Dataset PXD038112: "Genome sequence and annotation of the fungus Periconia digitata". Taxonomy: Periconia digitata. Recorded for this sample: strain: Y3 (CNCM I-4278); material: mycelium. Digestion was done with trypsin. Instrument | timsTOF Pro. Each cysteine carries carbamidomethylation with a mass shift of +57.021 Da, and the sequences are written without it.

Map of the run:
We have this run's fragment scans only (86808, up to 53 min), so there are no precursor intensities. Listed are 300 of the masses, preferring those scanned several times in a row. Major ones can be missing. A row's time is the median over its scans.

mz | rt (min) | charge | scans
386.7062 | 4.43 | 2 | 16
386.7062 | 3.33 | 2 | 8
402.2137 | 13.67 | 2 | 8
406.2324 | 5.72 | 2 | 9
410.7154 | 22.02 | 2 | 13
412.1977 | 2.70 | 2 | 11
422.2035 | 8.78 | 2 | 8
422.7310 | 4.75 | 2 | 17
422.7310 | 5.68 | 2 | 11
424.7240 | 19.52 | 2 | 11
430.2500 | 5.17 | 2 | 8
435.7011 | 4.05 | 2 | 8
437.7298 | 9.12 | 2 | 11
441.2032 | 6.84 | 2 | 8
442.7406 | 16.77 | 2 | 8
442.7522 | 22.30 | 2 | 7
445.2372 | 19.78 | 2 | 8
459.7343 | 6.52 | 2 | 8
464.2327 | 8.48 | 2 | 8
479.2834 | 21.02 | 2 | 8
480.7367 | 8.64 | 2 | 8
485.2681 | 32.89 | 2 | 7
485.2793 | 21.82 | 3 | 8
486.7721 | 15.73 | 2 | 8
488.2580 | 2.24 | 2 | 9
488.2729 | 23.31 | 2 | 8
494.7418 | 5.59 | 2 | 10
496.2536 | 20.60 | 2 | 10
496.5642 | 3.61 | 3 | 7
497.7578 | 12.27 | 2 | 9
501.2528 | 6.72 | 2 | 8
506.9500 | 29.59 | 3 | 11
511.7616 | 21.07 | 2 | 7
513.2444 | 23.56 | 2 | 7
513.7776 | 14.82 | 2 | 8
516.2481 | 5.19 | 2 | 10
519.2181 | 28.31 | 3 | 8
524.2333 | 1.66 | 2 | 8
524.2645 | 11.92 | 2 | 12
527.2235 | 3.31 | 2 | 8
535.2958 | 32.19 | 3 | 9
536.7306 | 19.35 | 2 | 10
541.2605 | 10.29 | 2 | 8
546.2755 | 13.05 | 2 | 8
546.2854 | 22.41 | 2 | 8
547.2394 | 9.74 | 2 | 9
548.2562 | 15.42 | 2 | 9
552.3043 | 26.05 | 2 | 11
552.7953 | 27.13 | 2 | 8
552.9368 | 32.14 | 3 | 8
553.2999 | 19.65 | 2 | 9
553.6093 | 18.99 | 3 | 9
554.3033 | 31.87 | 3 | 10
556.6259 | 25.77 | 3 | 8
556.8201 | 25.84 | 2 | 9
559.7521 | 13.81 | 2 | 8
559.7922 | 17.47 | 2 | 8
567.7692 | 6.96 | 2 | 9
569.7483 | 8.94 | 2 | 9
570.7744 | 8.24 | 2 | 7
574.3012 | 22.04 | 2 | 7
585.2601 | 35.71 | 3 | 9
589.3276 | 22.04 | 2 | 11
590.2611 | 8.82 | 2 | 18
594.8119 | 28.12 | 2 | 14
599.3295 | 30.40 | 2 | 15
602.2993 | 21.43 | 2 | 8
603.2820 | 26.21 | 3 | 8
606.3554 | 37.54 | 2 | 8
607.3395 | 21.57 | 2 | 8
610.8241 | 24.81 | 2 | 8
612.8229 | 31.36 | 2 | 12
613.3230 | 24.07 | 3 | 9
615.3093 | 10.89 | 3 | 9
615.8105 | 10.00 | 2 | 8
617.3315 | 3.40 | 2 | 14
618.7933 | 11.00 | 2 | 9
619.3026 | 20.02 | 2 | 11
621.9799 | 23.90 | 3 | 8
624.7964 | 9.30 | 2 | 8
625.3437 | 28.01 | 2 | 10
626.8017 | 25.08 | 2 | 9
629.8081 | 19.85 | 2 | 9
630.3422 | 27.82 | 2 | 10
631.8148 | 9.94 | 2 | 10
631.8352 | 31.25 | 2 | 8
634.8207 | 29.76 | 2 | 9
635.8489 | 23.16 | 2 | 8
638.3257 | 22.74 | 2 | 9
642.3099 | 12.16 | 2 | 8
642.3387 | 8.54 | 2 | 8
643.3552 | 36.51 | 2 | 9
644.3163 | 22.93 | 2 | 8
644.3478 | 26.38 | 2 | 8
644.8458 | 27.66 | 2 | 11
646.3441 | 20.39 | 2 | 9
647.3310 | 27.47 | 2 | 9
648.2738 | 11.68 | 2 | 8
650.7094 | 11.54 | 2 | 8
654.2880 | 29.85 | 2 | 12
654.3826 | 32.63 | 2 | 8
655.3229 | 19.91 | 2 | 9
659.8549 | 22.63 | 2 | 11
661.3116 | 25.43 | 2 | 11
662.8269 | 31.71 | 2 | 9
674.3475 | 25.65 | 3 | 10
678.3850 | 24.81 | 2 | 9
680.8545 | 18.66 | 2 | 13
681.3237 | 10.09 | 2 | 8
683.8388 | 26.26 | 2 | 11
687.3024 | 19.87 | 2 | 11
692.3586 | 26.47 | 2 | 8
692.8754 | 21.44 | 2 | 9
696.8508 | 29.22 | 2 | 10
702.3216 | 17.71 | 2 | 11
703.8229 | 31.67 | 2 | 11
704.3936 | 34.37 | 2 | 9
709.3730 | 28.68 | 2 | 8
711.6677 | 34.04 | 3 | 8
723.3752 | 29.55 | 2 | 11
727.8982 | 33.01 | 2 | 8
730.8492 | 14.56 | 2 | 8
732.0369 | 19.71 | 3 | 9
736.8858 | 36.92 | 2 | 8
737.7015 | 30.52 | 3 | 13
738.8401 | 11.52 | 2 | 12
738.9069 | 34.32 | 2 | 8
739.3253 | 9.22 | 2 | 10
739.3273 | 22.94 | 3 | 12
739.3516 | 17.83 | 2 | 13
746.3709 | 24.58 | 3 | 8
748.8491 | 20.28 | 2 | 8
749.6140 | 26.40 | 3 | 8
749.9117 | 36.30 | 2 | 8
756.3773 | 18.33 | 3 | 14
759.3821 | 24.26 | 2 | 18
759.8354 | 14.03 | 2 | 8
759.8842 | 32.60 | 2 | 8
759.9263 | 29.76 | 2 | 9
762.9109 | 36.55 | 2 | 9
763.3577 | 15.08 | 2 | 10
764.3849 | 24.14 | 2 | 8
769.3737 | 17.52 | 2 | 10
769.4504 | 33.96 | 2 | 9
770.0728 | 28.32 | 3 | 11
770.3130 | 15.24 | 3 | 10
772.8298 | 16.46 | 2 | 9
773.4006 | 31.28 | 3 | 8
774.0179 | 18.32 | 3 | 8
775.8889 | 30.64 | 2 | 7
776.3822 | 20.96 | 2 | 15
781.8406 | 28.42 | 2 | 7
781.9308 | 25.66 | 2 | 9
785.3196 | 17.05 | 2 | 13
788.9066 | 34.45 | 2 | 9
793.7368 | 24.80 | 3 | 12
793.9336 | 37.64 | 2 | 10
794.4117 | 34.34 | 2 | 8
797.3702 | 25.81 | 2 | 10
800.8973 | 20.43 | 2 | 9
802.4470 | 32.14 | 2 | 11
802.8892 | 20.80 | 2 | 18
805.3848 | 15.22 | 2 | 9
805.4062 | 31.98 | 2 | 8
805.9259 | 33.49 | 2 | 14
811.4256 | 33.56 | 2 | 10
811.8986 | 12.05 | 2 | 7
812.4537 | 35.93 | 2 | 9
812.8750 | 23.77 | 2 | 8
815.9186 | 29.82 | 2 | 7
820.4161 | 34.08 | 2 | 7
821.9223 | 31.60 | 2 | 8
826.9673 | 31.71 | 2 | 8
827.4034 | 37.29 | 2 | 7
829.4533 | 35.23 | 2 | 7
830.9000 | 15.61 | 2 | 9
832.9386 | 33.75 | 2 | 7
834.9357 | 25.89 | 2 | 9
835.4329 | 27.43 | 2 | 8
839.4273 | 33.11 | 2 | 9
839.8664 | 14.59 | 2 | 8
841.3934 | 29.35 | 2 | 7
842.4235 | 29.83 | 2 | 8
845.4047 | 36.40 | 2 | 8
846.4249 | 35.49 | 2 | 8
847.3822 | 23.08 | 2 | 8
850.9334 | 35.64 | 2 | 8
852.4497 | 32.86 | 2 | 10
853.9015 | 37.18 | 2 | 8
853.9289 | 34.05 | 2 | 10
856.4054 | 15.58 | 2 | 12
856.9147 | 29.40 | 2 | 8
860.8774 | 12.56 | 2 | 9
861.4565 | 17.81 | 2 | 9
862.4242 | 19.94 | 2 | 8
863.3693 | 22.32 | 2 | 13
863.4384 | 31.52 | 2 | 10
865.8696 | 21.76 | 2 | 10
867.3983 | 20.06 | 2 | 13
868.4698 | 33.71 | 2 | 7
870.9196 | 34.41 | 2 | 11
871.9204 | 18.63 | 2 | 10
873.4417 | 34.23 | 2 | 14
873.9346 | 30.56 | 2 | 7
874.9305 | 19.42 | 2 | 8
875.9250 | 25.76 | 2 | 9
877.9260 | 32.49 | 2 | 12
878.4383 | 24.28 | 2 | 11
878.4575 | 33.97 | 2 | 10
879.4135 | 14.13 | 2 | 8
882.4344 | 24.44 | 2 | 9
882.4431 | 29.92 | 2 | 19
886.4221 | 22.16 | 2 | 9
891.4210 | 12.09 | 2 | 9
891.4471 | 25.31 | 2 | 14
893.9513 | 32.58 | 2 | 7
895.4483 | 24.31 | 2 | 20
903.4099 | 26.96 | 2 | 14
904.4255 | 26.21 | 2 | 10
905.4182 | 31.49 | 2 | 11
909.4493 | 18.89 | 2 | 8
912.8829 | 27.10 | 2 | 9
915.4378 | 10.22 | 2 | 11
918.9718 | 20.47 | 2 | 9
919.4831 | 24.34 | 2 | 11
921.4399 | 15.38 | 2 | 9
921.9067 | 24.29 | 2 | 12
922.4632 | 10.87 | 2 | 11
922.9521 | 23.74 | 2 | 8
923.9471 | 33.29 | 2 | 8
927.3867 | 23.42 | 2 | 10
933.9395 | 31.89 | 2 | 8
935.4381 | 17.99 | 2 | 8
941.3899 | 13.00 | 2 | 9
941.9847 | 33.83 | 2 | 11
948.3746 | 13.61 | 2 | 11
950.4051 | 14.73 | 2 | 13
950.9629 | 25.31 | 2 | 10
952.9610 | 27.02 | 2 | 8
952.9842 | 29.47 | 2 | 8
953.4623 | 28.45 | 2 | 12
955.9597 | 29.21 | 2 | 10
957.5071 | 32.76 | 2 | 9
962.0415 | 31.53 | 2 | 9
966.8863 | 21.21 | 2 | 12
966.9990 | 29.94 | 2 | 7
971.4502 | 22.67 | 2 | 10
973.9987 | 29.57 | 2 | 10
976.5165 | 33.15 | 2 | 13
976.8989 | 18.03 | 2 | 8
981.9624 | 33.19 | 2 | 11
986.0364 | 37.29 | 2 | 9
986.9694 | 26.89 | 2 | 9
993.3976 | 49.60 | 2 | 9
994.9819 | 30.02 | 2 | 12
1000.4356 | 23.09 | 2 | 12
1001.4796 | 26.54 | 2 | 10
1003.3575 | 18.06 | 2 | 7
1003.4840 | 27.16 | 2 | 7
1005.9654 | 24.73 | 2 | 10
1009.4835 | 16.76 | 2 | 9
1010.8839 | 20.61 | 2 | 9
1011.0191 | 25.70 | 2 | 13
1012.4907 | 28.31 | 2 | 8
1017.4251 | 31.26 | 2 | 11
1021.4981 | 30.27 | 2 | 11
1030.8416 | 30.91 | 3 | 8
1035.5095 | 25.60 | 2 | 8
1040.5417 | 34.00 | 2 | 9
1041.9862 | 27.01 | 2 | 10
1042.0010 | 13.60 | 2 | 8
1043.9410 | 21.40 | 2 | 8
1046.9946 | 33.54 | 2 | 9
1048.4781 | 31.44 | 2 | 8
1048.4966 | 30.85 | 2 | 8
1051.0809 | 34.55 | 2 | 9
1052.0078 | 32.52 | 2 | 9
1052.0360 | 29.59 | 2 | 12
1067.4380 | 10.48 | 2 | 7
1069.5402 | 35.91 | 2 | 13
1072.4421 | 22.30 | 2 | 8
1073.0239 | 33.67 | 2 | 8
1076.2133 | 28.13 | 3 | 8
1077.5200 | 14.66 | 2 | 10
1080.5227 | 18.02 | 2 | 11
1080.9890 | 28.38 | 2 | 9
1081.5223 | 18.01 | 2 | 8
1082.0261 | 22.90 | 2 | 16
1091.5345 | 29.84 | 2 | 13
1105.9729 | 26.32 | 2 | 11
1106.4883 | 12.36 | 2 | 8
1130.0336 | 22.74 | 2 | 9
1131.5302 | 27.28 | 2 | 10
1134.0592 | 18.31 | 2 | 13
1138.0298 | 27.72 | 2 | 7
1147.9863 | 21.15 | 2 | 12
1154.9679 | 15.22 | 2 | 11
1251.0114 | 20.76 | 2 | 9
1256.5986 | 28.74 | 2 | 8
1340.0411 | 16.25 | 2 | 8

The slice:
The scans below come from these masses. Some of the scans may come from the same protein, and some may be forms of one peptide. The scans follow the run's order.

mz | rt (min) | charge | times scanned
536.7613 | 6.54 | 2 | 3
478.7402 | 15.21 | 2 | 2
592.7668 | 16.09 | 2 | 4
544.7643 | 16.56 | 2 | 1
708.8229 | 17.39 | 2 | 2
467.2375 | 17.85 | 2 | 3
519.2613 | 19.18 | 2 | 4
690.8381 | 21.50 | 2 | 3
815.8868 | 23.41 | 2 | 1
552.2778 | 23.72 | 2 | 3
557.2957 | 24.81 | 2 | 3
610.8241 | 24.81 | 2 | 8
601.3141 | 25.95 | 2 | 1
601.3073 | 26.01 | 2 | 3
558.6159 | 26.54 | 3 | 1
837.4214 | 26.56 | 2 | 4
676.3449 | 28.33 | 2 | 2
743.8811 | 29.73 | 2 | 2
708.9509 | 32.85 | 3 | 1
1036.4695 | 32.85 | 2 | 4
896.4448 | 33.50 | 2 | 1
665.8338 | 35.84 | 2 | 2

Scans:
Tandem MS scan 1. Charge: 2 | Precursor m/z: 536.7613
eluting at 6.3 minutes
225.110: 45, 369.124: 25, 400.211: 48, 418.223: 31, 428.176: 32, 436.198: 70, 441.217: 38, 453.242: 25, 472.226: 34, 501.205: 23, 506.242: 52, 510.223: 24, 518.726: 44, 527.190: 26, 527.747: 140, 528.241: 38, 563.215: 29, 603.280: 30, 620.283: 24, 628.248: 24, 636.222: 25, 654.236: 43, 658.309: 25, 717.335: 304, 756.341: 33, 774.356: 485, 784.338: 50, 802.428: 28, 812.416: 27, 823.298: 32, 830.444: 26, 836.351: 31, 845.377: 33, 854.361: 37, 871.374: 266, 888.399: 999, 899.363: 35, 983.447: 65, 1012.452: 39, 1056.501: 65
Match: AINGPDSEAAK, 0.99
Protein: Dipeptidyl-peptidase V (PDIGIT_LOCUS14512, A0A9W4XWS1)
Fragment ions: 400.211: y4-18, 418.223: y4, 453.242: b5, 620.283: y6, 717.335: y7, 756.341: y8-18, 774.356: y8, 784.338: b8, 871.374: y9-17, 888.399: y9

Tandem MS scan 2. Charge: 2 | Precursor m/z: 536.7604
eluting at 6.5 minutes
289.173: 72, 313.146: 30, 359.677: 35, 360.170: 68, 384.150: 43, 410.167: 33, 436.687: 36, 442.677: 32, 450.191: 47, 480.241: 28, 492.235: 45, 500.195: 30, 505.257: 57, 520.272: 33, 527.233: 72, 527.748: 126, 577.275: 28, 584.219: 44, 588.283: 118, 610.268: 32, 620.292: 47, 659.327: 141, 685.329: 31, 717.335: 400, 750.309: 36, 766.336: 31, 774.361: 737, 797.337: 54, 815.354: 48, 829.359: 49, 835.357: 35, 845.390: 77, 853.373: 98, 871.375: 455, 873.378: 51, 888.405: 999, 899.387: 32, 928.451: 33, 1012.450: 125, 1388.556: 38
The same precursor as scan 1 and at about the same time. The peaks in common include that scan's y6, y7, y8 and y9.
Match: AINGPDSEAAK, 0.99
Protein: Dipeptidyl-peptidase V (PDIGIT_LOCUS14512, A0A9W4XWS1)
Fragment ions: 384.150: internal-NGPD, 492.235: y10-18^2, 500.195: internal-PDSEA, 505.257: y5, 620.292: y6, 717.335: y7, 766.336: b8-18, 774.361: y8, 871.375: y9-17, 888.405: y9

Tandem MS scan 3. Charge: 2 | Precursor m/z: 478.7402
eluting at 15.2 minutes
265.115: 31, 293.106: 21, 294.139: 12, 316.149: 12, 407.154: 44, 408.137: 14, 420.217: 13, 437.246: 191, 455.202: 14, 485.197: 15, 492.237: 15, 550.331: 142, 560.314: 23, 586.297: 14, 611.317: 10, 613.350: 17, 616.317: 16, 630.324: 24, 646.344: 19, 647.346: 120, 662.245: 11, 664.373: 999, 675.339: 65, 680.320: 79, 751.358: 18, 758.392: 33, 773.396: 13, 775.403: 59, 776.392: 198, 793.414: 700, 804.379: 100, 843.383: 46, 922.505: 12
Match: YENIYVR, 0.99
Protein: Dipeptidyl-peptidase V (PDIGIT_LOCUS14512, A0A9W4XWS1)
Fragment ions: 265.115: a2, 407.154: b3, 420.217: y3-17, 437.246: y3, 550.331: y4, 647.346: y5-17, 664.373: y5, 775.403: y6-18, 776.392: y6-17, 793.414: y6

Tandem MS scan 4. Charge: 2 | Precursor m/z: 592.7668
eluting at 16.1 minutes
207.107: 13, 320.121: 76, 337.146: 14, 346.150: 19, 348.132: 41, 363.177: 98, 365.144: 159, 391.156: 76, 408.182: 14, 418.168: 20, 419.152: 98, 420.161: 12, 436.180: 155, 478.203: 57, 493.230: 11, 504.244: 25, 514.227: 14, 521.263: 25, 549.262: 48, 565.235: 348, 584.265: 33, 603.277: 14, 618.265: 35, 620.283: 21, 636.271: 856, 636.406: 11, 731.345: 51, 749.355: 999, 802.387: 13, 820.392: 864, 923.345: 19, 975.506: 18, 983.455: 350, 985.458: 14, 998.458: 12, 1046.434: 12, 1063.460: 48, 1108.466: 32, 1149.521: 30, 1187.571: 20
Match: SNYALASDGMR, 0.99
Protein: Dipeptidyl-peptidase V (PDIGIT_LOCUS14512, A0A9W4XWS1)
Fragment ions: 337.146: a3, 346.150: y3-17, 363.177: y3, 365.144: b3, 408.182: a4, 418.168: b4-18, 419.152: b4-17, 436.180: b4, 478.203: y4, 549.262: b5, 565.235: y5, 603.277: b6-17, 618.265: y6-18, 636.271: y6, 731.345: y7-18, 749.355: y7, 802.387: y8-18, 820.392: y8, 983.455: y9

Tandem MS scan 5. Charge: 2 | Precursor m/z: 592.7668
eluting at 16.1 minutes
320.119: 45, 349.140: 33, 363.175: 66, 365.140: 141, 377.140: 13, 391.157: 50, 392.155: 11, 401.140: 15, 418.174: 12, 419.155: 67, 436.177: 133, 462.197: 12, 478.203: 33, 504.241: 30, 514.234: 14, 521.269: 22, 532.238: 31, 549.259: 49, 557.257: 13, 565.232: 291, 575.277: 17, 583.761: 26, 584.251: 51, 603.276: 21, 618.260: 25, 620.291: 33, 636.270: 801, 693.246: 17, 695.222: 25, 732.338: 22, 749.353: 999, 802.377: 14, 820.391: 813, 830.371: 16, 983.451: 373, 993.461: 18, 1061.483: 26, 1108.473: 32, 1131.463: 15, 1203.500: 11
Same precursor as scan 4 and at about the same time. Recurring here: scan 4's b5, y3, y4, y5, y6, y7, y8 and y9.
Match: SNYALASDGMR, 0.99
Protein: Dipeptidyl-peptidase V (PDIGIT_LOCUS14512, A0A9W4XWS1)
Fragment ions: 363.175: y3, 365.140: b3, 419.155: b4-17, 436.177: b4, 478.203: y4, 521.269: a5, 532.238: b5-17, 549.259: b5, 565.232: y5, 583.761: precursor-18^2, 584.251: precursor-17^2, 603.276: b6-17, 618.260: y6-18, 620.291: b6, 636.270: y6, 749.353: y7, 802.377: y8-18, 820.391: y8, 983.451: y9

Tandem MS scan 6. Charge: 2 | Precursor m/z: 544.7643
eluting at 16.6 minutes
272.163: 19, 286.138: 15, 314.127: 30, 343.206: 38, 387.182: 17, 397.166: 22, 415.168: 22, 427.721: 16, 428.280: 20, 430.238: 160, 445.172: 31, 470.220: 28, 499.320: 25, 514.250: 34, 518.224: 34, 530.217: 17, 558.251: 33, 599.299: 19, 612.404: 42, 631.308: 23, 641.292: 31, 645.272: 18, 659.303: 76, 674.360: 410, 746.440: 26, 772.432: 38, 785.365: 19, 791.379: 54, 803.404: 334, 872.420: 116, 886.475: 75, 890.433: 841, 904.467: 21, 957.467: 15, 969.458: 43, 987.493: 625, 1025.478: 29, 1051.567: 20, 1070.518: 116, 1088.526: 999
Match: TPSEMLSAPR, 0.99
Protein: Dipeptidyl-peptidase V (PDIGIT_LOCUS14512, A0A9W4XWS1)
Fragment ions: 272.163: y5^2, 286.138: b3, 343.206: y3, 397.166: b4-18, 430.238: y4, 445.172: internal-PSEM, 631.308: a6, 641.292: b6-18, 659.303: b6, 674.360: y6, 803.404: y7, 872.420: y8-18, 890.433: y8, 987.493: y9, 1088.526: precursor

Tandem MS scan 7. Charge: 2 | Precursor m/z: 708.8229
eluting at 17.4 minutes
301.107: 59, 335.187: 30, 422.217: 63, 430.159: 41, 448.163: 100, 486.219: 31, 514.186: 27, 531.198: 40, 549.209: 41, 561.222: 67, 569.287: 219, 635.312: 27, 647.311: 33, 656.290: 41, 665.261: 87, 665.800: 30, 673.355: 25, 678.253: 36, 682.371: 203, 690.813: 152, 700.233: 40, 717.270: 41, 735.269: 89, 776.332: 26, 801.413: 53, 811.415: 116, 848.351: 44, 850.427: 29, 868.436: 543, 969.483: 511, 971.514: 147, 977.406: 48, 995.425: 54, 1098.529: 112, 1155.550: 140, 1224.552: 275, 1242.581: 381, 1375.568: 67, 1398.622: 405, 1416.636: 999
Match: SSSGETGELFSSTK, 0.99
Protein: Dipeptidyl-peptidase V (PDIGIT_LOCUS14512, A0A9W4XWS1)
Fragment ions: 301.107: b4-18, 335.187: y3, 422.217: y4, 430.159: b5-18, 448.163: b5, 531.198: b6-18, 549.209: b6, 569.287: y5, 656.290: y13-18^2, 682.371: y6, 717.270: b8-18, 735.269: b8, 811.415: y7, 848.351: b9, 850.427: y8-18, 868.436: y8, 969.483: y9, 977.406: b10-18, 995.425: b10, 1098.529: y10, 1155.550: y11, 1224.552: y12-18, 1242.581: y12, 1416.636: precursor

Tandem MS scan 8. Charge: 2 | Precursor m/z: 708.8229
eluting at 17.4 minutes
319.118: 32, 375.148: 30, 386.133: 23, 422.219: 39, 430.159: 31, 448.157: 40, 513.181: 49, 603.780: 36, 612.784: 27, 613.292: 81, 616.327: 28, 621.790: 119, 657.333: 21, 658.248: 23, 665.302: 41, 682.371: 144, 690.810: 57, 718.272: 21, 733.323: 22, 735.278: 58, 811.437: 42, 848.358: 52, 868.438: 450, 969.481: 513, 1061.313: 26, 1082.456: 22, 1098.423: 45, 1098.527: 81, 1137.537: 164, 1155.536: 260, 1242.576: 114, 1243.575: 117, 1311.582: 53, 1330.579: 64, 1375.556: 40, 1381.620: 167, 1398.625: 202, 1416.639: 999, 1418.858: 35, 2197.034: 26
Same precursor as scan 7 and at about the same time. Recurring here: scan 7's b9, y4, y6, y8, y9, y10, y11 and y12.
Match: SSSGETGELFSSTK, 0.99
Protein: Dipeptidyl-peptidase V (PDIGIT_LOCUS14512, A0A9W4XWS1)
Fragment ions: 319.118: b4, 375.148: internal-SGET, 422.219: y4, 430.159: b5-18, 448.157: b5, 612.784: y12-18^2, 621.790: y12^2, 665.302: y13^2, 682.371: y6, 735.278: b8, 848.358: b9, 868.438: y8, 969.481: y9, 1082.456: b11, 1098.527: y10, 1137.537: y11-18, 1155.536: y11, 1242.576: y12, 1243.575: y12 M+1, 1311.582: y13-18, 1416.639: precursor

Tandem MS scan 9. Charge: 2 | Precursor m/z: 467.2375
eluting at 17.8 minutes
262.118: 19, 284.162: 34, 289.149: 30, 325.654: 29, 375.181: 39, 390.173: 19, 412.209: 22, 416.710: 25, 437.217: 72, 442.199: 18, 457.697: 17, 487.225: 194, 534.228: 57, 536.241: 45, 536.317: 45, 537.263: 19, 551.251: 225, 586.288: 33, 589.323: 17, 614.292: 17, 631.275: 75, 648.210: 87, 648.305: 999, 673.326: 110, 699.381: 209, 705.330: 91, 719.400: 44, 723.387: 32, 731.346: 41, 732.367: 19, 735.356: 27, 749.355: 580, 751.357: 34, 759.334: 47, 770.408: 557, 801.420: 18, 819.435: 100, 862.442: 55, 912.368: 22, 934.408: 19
Match: ALTPNFDR, 0.99
Protein: Dipeptidyl-peptidase V (PDIGIT_LOCUS14512, A0A9W4XWS1)
Fragment ions: 262.118: internal-NF, 375.181: y6^2, 437.217: y3, 534.228: y4-17, 551.251: y4, 631.275: y5-17, 648.305: y5, 731.346: y6-18, 749.355: y6, 862.442: y7

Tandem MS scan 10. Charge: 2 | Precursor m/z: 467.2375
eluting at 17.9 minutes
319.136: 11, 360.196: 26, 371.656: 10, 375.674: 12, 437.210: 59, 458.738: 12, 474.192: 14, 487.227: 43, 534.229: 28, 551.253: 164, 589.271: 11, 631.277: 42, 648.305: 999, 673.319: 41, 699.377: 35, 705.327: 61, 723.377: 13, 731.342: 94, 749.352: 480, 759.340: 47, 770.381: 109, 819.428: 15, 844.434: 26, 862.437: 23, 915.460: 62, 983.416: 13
Same precursor as scan 9 and at about the same time. Shared peaks include that scan's y3, y4, y5, y6 and y7.
Match: ALTPNFDR, 0.99
Protein: Dipeptidyl-peptidase V (PDIGIT_LOCUS14512, A0A9W4XWS1)
Fragment ions: 437.210: y3, 474.192: internal-PNFD, 534.229: y4-17, 551.253: y4, 631.277: y5-17, 648.305: y5, 731.342: y6-18, 749.352: y6, 862.437: y7

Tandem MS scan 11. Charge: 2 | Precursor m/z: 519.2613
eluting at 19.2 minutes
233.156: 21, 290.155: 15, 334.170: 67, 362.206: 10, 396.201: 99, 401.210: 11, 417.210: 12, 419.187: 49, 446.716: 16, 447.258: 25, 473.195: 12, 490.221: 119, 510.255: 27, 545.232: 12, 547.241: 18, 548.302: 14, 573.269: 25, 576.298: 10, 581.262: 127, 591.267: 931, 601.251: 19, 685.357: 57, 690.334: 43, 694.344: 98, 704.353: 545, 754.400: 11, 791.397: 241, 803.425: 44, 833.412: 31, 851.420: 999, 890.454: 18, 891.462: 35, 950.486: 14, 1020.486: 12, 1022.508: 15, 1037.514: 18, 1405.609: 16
Match: SVFITAEDR, 0.99
Protein: Dipeptidyl-peptidase V (PDIGIT_LOCUS14512, A0A9W4XWS1)
Fragment ions: 334.170: b3, 362.206: internal-FIT, 417.210: y7-18^2, 419.187: y3, 447.258: b4, 473.195: y4-17, 490.221: y4, 510.255: precursor-18^2, 548.302: b5, 591.267: y5, 704.353: y6, 833.412: y7-18, 851.420: y7, 950.486: y8, 1037.514: precursor

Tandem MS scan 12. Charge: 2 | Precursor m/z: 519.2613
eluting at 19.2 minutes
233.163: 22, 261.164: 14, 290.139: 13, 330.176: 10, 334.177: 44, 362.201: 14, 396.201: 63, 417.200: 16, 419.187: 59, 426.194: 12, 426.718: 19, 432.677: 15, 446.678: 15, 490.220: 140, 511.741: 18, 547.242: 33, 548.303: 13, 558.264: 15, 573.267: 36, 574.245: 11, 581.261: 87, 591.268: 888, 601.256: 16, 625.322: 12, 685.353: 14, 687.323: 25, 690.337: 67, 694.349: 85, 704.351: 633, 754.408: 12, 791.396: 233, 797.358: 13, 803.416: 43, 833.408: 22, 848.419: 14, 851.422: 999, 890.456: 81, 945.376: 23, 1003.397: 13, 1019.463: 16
Same precursor as scan 11 and at about the same time. The peaks in common include that scan's b3, b5, y3, y4, y5, y6 and y7.
Match: SVFITAEDR, 0.99
Protein: Dipeptidyl-peptidase V (PDIGIT_LOCUS14512, A0A9W4XWS1)
Fragment ions: 290.139: y2, 334.177: b3, 417.200: y7-18^2, 419.187: y3, 490.220: y4, 548.303: b5, 573.267: y5-18, 574.245: y5-17, 591.268: y5, 687.323: y6-17, 704.351: y6, 833.408: y7-18, 851.422: y7

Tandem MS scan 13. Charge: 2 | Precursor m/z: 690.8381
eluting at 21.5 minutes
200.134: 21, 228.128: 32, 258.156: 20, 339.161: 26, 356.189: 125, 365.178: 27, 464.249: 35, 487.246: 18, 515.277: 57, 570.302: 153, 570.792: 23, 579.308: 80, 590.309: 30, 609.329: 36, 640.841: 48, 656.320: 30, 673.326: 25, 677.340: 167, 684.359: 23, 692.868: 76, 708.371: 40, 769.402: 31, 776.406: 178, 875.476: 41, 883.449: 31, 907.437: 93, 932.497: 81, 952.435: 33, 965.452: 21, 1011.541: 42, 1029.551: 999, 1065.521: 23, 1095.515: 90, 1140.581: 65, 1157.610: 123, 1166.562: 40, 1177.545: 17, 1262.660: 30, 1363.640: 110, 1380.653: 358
Match: WVSTPHWAPDGK, 0.90
Protein: Dipeptidyl-peptidase V (PDIGIT_LOCUS14512, A0A9W4XWS1)
Fragment ions: 258.156: a2, 487.246: y5, 673.326: y6, 907.437: y8, 965.452: b8, 1095.515: y10, 1177.545: b10, 1380.653: precursor

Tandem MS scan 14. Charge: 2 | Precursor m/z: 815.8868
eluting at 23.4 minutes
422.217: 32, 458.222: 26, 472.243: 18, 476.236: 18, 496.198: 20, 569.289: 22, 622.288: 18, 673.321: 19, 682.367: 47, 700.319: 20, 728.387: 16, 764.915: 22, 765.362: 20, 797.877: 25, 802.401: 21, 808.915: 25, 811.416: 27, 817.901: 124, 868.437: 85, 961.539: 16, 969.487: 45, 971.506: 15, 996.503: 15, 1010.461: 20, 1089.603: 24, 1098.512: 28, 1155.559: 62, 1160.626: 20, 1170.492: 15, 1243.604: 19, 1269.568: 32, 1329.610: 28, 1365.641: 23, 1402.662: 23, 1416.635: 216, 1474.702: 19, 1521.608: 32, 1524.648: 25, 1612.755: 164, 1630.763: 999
Relative to scan 7, the neutral mass is about 214.13 Da heavier. Recurring here: that scan's y4, y5, y6, y7, y8, y9, y10 and y11.
Match: TLSSSGETGELFSSTK, 0.99
Protein: Dipeptidyl-peptidase V (PDIGIT_LOCUS14512, A0A9W4XWS1)
Fragment ions: 422.217: y4, 458.222: b5-18, 476.236: b5, 569.289: y5, 682.367: y6, 700.319: y14-17^2, 765.362: y15^2, 811.416: y7, 868.437: y8, 969.487: y9, 1098.512: y10, 1155.559: y11, 1329.610: y13, 1365.641: b14-18, 1416.635: y14, 1630.763: precursor

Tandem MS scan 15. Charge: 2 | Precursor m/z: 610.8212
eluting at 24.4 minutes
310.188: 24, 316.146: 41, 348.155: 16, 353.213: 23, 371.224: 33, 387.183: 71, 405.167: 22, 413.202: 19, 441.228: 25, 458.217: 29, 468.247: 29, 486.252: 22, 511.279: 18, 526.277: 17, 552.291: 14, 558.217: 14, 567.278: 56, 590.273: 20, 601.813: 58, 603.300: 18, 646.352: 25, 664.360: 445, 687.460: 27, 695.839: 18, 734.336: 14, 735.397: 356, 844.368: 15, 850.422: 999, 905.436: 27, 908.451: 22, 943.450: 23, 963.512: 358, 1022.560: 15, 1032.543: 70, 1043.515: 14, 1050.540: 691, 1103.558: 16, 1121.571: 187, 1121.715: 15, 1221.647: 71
Match: VASLDAPYSGLK, 0.99
Protein: Dipeptidyl-peptidase V (PDIGIT_LOCUS14512, A0A9W4XWS1)
Fragment ions: 316.146: internal-SLD, 348.155: internal-PYS, 353.213: b4-18, 371.224: b4, 387.183: internal-ASLD, 468.247: b5-18, 486.252: b5, 552.291: y11-18^2, 601.813: precursor-18^2, 646.352: y6-18, 664.360: y6, 735.397: y7, 850.422: y8, 943.450: b10-18, 963.512: y9, 1050.540: y10, 1103.558: y11-18, 1121.571: y11

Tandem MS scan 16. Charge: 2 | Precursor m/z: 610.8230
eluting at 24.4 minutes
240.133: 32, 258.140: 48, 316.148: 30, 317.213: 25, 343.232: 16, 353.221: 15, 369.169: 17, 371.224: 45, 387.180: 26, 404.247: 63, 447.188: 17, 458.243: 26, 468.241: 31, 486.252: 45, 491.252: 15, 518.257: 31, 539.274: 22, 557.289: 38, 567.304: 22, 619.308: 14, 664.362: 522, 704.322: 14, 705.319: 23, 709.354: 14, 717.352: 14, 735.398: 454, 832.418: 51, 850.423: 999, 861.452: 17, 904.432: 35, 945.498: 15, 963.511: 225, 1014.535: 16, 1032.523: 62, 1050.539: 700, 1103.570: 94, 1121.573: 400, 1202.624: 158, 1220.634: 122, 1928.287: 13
Same precursor as scan 15 and at about the same time. The peaks in common include that scan's b4, b5, y6, y7, y8, y9, y10 and y11.
Match: VASLDAPYSGLK, 0.99
Protein: Dipeptidyl-peptidase V (PDIGIT_LOCUS14512, A0A9W4XWS1)
Fragment ions: 240.133: b3-18, 258.140: b3, 316.148: internal-SLD, 317.213: y3, 343.232: a4, 371.224: b4, 404.247: y4, 468.241: b5-18, 486.252: b5, 518.257: internal-PYSGL, 539.274: b6-18, 557.289: b6, 567.304: y5, 664.362: y6, 735.398: y7, 832.418: y8-18, 850.423: y8, 904.432: b9, 945.498: y9-18, 963.511: y9, 1032.523: y10-18, 1050.539: y10, 1103.570: y11-18, 1121.573: y11, 1220.634: precursor

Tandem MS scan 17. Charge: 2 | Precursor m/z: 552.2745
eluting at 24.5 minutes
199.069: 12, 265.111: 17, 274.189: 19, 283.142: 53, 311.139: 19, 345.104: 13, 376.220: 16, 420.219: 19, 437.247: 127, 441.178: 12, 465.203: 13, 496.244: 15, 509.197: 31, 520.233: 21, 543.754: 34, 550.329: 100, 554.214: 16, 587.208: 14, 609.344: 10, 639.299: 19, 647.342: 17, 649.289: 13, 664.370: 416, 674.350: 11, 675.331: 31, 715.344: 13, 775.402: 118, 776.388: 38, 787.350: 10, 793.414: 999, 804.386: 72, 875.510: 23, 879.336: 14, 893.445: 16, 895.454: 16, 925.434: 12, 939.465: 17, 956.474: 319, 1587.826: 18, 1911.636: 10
Compared with scan 3, this peptide measures about 147.07 Da heavier. Recurring here: that scan's y3, y4, y5 and y6. Shifted by that mass: that scan's b3 to 554.214 (b4 here).
Match: FYENIYVR, 0.99
Protein: Dipeptidyl-peptidase V (PDIGIT_LOCUS14512, A0A9W4XWS1)
Fragment ions: 274.189: y2, 283.142: a2, 311.139: b2, 376.220: internal-IYV, 420.219: y3-17, 437.247: y3, 520.233: internal-YENI, 543.754: precursor-17^2, 550.329: y4, 554.214: b4, 647.342: y5-17, 649.289: b5-18, 664.370: y5, 775.402: y6-18, 776.388: y6-17, 793.414: y6, 956.474: y7

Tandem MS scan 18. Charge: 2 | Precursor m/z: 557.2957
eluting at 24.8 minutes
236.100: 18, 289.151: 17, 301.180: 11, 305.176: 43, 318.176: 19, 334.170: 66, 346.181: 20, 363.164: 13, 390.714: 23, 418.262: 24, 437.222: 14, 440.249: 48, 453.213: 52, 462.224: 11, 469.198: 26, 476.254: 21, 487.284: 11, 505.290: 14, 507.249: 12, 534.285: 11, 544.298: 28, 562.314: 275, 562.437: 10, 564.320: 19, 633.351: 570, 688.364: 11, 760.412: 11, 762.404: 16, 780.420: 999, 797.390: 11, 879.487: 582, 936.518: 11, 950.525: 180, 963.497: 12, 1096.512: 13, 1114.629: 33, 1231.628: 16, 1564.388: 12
Match: YAVFAGSLSAK, 0.99
Protein: Dipeptidyl-peptidase V (PDIGIT_LOCUS14512, A0A9W4XWS1)
Fragment ions: 305.176: y3, 318.176: internal-AVF, 334.170: b3, 363.164: internal-FAGS, 390.714: y8^2, 418.262: y4, 440.249: y9^2, 487.284: y5-18, 505.290: y5, 544.298: y6-18, 562.314: y6, 633.351: y7, 762.404: y8-18, 780.420: y8, 879.487: y9, 950.525: y10

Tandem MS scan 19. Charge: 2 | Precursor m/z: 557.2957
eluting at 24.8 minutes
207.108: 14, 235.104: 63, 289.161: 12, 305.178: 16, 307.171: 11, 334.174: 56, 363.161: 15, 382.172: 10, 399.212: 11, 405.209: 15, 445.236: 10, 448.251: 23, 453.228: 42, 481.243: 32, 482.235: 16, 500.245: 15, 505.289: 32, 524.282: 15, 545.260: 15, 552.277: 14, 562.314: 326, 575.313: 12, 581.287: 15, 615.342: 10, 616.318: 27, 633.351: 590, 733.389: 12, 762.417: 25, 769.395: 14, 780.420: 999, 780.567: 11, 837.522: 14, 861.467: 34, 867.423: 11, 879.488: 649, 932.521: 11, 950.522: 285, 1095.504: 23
The same precursor as scan 18 and at about the same time. Recurring here: scan 18's b3, y3, y5, y6, y7, y8, y9 and y10.
Match: YAVFAGSLSAK, 0.99
Protein: Dipeptidyl-peptidase V (PDIGIT_LOCUS14512, A0A9W4XWS1)
Fragment ions: 207.108: a2, 235.104: b2, 305.178: y3, 334.174: b3, 363.161: internal-FAGS, 481.243: b4, 505.289: y5, 524.282: a5, 552.277: b5, 562.314: y6, 615.342: y7-18, 616.318: y7-17, 633.351: y7, 762.417: y8-18, 780.420: y8, 861.467: y9-18, 879.488: y9, 932.521: y10-18, 950.522: y10

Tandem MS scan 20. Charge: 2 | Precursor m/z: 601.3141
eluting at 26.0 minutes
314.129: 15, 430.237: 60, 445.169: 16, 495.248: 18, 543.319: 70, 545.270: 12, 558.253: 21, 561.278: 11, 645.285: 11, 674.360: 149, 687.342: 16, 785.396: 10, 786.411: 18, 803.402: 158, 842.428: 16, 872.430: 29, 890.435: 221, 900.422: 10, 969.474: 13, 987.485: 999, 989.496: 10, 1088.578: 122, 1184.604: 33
Compared with scan 6, the neutral mass is about 113.10 Da heavier. Recurring here: that scan's y4, y6, y7, y8 and y9.
Match: ITPSEMLSAPR, 0.99
Protein: Dipeptidyl-peptidase V (PDIGIT_LOCUS14512, A0A9W4XWS1)
Fragment ions: 430.237: y4, 445.169: internal-PSEM, 543.319: y5, 558.253: internal-PSEML, 645.285: internal-PSEMLS, 674.360: y6, 785.396: y7-18, 803.402: y7, 872.430: y8-18, 890.435: y8, 969.474: y9-18, 987.485: y9

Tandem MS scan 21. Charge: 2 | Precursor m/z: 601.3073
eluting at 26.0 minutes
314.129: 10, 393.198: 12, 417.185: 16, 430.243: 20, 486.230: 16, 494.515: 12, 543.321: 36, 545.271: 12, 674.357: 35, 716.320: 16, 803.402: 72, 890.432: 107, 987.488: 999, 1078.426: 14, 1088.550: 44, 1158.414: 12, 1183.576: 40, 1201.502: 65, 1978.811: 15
The same precursor as scan 20 and at about the same time. Shared peaks include that scan's y4, y5, y6, y7, y8 and y9.
Match: ITPSEMLSAPR, 0.99
Protein: Dipeptidyl-peptidase V (PDIGIT_LOCUS14512, A0A9W4XWS1)
Fragment ions: 393.198: y7-18^2, 430.243: y4, 543.321: y5, 674.357: y6, 803.402: y7, 890.432: y8, 987.488: y9

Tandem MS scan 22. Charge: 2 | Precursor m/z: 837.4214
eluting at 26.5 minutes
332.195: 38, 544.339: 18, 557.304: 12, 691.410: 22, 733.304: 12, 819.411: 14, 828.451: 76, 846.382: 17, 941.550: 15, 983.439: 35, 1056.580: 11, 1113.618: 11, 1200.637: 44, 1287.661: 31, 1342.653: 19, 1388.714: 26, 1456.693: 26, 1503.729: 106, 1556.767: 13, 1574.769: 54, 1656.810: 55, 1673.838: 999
Match: VAN[Deamidated]TSSGDLHFLVNAK, 0.99
Protein: Dipeptidyl-peptidase V (PDIGIT_LOCUS14512, A0A9W4XWS1)
Fragment ions: 332.195: y3, 544.339: y5, 557.304: y10^2, 691.410: y6, 733.304: b8, 846.382: b9, 941.550: y8, 983.439: b10, 1056.580: y9, 1113.618: y10, 1200.637: y11, 1287.661: y12, 1342.653: b13, 1388.714: y13, 1456.693: b14, 1503.729: y14, 1556.767: y15-18, 1574.769: y15, 1673.838: precursor

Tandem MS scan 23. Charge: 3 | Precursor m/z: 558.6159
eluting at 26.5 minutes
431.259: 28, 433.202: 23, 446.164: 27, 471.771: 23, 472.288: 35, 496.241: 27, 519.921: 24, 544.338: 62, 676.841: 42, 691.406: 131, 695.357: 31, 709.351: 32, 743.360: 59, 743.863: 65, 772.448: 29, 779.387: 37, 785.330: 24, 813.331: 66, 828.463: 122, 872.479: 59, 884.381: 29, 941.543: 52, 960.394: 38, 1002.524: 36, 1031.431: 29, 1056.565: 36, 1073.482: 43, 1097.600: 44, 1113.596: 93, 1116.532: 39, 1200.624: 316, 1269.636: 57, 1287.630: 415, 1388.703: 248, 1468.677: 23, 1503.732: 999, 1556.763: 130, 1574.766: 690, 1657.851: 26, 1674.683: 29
Same neutral mass as scan 22, in a different charge state and at about the same time. Recurring here: scan 22's y6, y8, y9, y10, y11, y13, y14 and y15.
Match: VAN[Deamidated]TSSGDLHFLVNAK, 0.80; VANTSSGDLHFLVNAK isolated at M+1, 0.10
Protein: Dipeptidyl-peptidase V (PDIGIT_LOCUS14512, A0A9W4XWS1)
Fragment ions under the best match: 431.259: y4, 544.338: y5, 691.406: y6, 743.360: y14-18^2, 743.863: y14-17^2, 828.463: y7, 941.543: y8, 1056.565: y9, 1113.596: y10, 1200.624: y11, 1269.636: y12-18, 1388.703: y13, 1503.732: y14, 1556.763: y15-18, 1574.766: y15

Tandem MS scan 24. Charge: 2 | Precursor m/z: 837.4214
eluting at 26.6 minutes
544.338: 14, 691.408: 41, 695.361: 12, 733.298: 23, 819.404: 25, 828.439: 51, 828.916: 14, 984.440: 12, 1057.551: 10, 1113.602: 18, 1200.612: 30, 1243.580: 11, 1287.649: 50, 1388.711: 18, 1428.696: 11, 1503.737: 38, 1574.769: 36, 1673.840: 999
The same precursor as scan 22 and at about the same time. Recurring here: scan 22's y5, y6, y10, y11, y12, y13, y14 and y15.
Match: VAN[Deamidated]TSSGDLHFLVNAK, 0.98
Protein: Dipeptidyl-peptidase V (PDIGIT_LOCUS14512, A0A9W4XWS1)
Fragment ions: 544.338: y5, 691.408: y6, 733.298: b8, 828.439: precursor-18^2, 828.916: precursor-17^2, 1113.602: y10, 1200.612: y11, 1243.580: b12, 1287.649: y12, 1388.711: y13, 1503.737: y14, 1574.769: y15, 1673.840: precursor

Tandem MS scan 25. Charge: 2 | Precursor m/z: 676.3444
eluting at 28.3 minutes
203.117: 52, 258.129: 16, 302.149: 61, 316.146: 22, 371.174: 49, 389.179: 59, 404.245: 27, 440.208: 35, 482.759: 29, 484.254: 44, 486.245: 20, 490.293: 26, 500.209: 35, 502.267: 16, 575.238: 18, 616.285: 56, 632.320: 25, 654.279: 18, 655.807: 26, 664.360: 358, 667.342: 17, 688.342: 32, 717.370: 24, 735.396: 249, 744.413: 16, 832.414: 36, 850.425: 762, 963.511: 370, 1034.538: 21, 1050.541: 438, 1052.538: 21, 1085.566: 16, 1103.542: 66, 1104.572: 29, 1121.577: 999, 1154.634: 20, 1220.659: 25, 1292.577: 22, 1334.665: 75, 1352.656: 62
Against scan 16, this peptide measures about 131.04 Da heavier. The peaks in common include scan 16's y4, y6, y7, y8, y9, y10 and y11. Shifted by that mass: scan 16's b3 to 389.179 (b4 here), b4 to 502.267 (b5 here), b6 to 688.342 (b7 here).
Match: MVASLDAPYSGLK, 0.99
Protein: Dipeptidyl-peptidase V (PDIGIT_LOCUS14512, A0A9W4XWS1)
Fragment ions: 203.117: a2, 302.149: b3, 316.146: internal-SLD, 371.174: b4-18, 389.179: b4, 404.245: y4, 484.254: b5-18, 502.267: b5, 664.360: y6, 667.342: precursor-18^2, 688.342: b7, 735.396: y7, 832.414: y8-18, 850.425: y8, 963.511: y9, 1050.541: y10, 1104.572: y11-17, 1121.577: y11, 1220.659: y12

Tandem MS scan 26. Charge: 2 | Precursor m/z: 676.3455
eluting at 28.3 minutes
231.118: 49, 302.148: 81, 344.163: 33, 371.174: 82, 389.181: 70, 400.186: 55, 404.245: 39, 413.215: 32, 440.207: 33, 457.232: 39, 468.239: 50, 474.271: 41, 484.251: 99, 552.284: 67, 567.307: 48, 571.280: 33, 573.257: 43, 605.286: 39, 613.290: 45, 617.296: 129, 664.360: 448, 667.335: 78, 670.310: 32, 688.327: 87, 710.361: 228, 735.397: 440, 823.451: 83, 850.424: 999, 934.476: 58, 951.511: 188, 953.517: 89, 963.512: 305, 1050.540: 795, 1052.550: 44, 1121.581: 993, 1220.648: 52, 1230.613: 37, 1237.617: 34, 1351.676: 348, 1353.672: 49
The same precursor as scan 25 and at about the same time. The peaks in common include that scan's y4, y6, y7, y8, y9, y10, y11 and y12.
Match: MVASLDAPYSGLK, 0.99
Protein: Dipeptidyl-peptidase V (PDIGIT_LOCUS14512, A0A9W4XWS1)
Fragment ions: 231.118: b2, 302.148: b3, 371.174: b4-18, 389.181: b4, 404.245: y4, 484.251: b5-18, 552.284: y11-18^2, 567.307: y5, 617.296: b6, 664.360: y6, 667.335: precursor-18^2, 670.310: b7-18, 688.327: b7, 735.397: y7, 850.424: y8, 963.512: y9, 1050.540: y10, 1121.581: y11, 1220.648: y12, 1351.676: precursor

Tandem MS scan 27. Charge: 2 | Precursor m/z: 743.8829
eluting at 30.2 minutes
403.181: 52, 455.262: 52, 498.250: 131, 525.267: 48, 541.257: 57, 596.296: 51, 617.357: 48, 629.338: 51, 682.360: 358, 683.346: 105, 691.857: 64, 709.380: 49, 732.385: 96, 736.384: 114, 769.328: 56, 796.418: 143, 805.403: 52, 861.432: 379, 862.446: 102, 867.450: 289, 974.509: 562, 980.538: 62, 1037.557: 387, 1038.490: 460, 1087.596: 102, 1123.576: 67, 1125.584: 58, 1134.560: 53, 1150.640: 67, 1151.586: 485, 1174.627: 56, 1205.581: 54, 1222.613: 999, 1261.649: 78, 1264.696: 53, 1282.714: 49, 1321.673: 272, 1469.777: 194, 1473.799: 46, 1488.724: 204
Match: RGVASPNPSGDLAVF, 0.90
Protein: Dipeptidyl-peptidase V (PDIGIT_LOCUS14512, A0A9W4XWS1)
Fragment ions: 541.257: internal-PSGDLA, 682.360: b7, 805.403: y8, 1038.490: b11, 1123.576: a12, 1134.560: b12-17, 1151.586: b12, 1205.581: b13-17, 1222.613: b13, 1321.673: b14

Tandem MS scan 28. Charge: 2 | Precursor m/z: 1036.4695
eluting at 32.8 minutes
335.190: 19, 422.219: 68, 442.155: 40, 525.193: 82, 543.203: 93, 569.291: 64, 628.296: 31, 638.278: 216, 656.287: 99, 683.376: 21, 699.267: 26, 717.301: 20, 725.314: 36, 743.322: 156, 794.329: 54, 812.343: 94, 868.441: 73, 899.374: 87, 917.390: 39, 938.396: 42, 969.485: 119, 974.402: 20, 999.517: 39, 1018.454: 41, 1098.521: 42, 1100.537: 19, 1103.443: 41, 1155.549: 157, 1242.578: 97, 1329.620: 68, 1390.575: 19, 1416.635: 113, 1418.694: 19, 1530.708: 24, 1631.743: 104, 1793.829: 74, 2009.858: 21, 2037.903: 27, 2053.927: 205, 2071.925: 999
Against scan 14, this peptide measures about 441.17 Da heavier. Recurring here: scan 14's y4, y5, y8, y9, y10, y11, y13 and y14. Shifted by that mass: that scan's b5 to 917.390 (b8 here).
Match: DYYTLSSSGETGELFSSTK, 0.99
Protein: Dipeptidyl-peptidase V (PDIGIT_LOCUS14512, A0A9W4XWS1)
Fragment ions: 335.190: y3, 422.219: y4, 442.155: b3, 525.193: b4-18, 543.203: b4, 569.291: y5, 628.296: a5, 638.278: b5-18, 656.287: b5, 725.314: b6-18, 743.322: b6, 812.343: b7-18, 868.441: y8, 899.374: b8-18, 917.390: b8, 969.485: y9, 974.402: b9, 1098.521: y10, 1103.443: b10, 1155.549: y11, 1242.578: y12, 1329.620: y13, 1390.575: b13, 1416.635: y14, 1793.829: y17, 2071.925: precursor

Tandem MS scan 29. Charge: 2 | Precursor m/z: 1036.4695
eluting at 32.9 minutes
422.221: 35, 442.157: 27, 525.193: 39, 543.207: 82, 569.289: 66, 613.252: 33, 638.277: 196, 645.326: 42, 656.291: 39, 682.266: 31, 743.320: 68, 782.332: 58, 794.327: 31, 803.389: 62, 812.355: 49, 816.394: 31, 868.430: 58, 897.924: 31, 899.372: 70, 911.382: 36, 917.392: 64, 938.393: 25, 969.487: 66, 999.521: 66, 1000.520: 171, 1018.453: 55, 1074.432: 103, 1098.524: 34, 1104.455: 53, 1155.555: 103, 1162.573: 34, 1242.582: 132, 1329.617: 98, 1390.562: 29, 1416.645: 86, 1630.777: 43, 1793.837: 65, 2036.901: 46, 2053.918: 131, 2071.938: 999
The same precursor as scan 28 and at about the same time. The peaks in common include scan 28's y8, y9, y10, y11, y12, y13, y14 and y17.
Match: DYYTLSSSGETGELFSSTK, 0.99
Protein: Dipeptidyl-peptidase V (PDIGIT_LOCUS14512, A0A9W4XWS1)
Fragment ions: 422.221: y4, 442.157: b3, 525.193: b4-18, 543.207: b4, 569.289: y5, 638.277: b5-18, 656.291: b5, 743.320: b6, 812.355: b7-18, 868.430: y8, 899.372: b8-18, 917.392: b8, 969.487: y9, 1098.524: y10, 1155.555: y11, 1242.582: y12, 1329.617: y13, 1390.562: b13, 1416.645: y14, 1630.777: y16, 1793.837: y17, 2071.938: precursor

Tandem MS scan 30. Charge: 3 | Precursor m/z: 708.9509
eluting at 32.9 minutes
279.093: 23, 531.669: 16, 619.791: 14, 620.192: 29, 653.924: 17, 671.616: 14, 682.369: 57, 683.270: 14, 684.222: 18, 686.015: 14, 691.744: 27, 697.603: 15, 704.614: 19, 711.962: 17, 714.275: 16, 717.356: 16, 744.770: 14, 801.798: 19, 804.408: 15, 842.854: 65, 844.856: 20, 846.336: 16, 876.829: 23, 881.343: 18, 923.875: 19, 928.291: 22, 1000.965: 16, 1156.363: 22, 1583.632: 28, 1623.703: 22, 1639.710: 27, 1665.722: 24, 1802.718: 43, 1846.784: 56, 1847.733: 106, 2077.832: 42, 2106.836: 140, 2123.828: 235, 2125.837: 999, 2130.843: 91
Match: no peptide assigned

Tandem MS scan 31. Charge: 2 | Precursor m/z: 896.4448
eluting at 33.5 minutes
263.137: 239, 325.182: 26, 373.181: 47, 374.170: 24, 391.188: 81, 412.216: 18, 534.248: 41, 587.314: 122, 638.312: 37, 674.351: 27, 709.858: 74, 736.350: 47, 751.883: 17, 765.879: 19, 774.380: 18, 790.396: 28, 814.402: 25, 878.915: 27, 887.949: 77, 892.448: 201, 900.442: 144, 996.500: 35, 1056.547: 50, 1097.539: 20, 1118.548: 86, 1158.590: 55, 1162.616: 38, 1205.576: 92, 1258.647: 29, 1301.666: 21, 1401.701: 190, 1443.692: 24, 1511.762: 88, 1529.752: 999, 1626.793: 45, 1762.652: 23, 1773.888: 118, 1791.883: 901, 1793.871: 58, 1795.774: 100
Match: GIDFTTTRPESPVQPF, 0.99
Protein: Dipeptidyl-peptidase V (PDIGIT_LOCUS14512, A0A9W4XWS1)
Fragment ions: 263.137: y2, 374.170: y3-17, 412.216: internal-SPVQ, 534.248: b5, 587.314: y5, 638.312: internal-PESPVQ, 674.351: y6, 736.350: b7, 887.949: precursor-17^2, 892.448: b8, 900.442: y8, 1056.547: y9, 1118.548: b10, 1205.576: b11, 1258.647: y11, 1401.701: b13, 1511.762: b14-18, 1529.752: b14, 1626.793: b15, 1791.883: precursor

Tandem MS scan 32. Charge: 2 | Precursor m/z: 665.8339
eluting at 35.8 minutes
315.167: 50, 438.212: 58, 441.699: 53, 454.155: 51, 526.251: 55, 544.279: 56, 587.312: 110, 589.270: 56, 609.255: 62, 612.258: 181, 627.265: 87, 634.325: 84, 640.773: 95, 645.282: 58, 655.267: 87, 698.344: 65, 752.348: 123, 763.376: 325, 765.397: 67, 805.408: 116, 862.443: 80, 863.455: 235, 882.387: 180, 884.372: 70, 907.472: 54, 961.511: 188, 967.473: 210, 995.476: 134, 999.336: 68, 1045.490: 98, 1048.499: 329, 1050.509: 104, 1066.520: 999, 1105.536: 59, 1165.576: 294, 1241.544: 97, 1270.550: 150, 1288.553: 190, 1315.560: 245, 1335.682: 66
Against scan 27, the neutral mass is about 156.10 Da lighter. The peaks in common include scan 27's y8. Moved by the same mass: scan 27's b11 to 882.387 (b10 here), b12 to 995.476 (b11 here), b13 to 1066.520 (b12 here), b14 to 1165.576 (b13 here).
Match: GVASPNPSGDLAVF, 0.90
Protein: Dipeptidyl-peptidase V (PDIGIT_LOCUS14512, A0A9W4XWS1)
Fragment ions: 315.167: b4, 805.408: y8, 882.387: b10, 995.476: b11, 1048.499: b12-18, 1066.520: b12, 1165.576: b13

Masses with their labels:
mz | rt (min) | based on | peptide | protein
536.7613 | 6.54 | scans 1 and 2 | AINGPDSEAAK | Dipeptidyl-peptidase V (A0A9W4XWS1)
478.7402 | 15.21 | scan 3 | YENIYVR | Dipeptidyl-peptidase V (A0A9W4XWS1)
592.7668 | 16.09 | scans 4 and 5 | SNYALASDGMR | Dipeptidyl-peptidase V (A0A9W4XWS1)
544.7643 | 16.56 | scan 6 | TPSEMLSAPR | Dipeptidyl-peptidase V (A0A9W4XWS1)
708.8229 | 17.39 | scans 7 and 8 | SSSGETGELFSSTK | Dipeptidyl-peptidase V (A0A9W4XWS1)
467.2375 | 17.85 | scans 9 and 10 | ALTPNFDR | Dipeptidyl-peptidase V (A0A9W4XWS1)
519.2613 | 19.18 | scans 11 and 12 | SVFITAEDR | Dipeptidyl-peptidase V (A0A9W4XWS1)
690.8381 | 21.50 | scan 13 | WVSTPHWAPDGK | Dipeptidyl-peptidase V (A0A9W4XWS1)
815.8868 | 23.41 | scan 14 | TLSSSGETGELFSSTK | Dipeptidyl-peptidase V (A0A9W4XWS1)
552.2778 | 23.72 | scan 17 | FYENIYVR | Dipeptidyl-peptidase V (A0A9W4XWS1)
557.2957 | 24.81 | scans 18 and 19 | YAVFAGSLSAK | Dipeptidyl-peptidase V (A0A9W4XWS1)
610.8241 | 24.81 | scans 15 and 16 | VASLDAPYSGLK | Dipeptidyl-peptidase V (A0A9W4XWS1)
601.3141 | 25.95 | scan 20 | ITPSEMLSAPR | Dipeptidyl-peptidase V (A0A9W4XWS1)
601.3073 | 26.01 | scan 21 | ITPSEMLSAPR | Dipeptidyl-peptidase V (A0A9W4XWS1)
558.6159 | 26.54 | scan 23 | VAN[Deamidated]TSSGDLHFLVNAK (uncertain) | Dipeptidyl-peptidase V (A0A9W4XWS1)
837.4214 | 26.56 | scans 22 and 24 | VAN[Deamidated]TSSGDLHFLVNAK | Dipeptidyl-peptidase V (A0A9W4XWS1)
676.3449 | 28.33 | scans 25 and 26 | MVASLDAPYSGLK | Dipeptidyl-peptidase V (A0A9W4XWS1)
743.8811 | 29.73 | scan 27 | RGVASPNPSGDLAVF | Dipeptidyl-peptidase V (A0A9W4XWS1)
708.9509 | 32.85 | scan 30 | unlabelled | -
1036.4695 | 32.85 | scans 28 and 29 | DYYTLSSSGETGELFSSTK | Dipeptidyl-peptidase V (A0A9W4XWS1)
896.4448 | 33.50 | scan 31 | GIDFTTTRPESPVQPF | Dipeptidyl-peptidase V (A0A9W4XWS1)
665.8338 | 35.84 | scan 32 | GVASPNPSGDLAVF | Dipeptidyl-peptidase V (A0A9W4XWS1)

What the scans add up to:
- Scans 1, 2, 3, 4, 5, 6, 7, 8, 9, 10, 11, 12, 13, 14, 15, 16, 17, 18, 19, 20, 21, 22, 23, 24, 25, 26, 27, 28, 29, 31 and 32: 19 peptides of Dipeptidyl-peptidase V (PDIGIT_LOCUS14512, A0A9W4XWS1). These scans cover residues 19-44, 122-150, 172-179, 190-211, 216-231, 278-288, 344-372 and 423-441 of its 724 residues.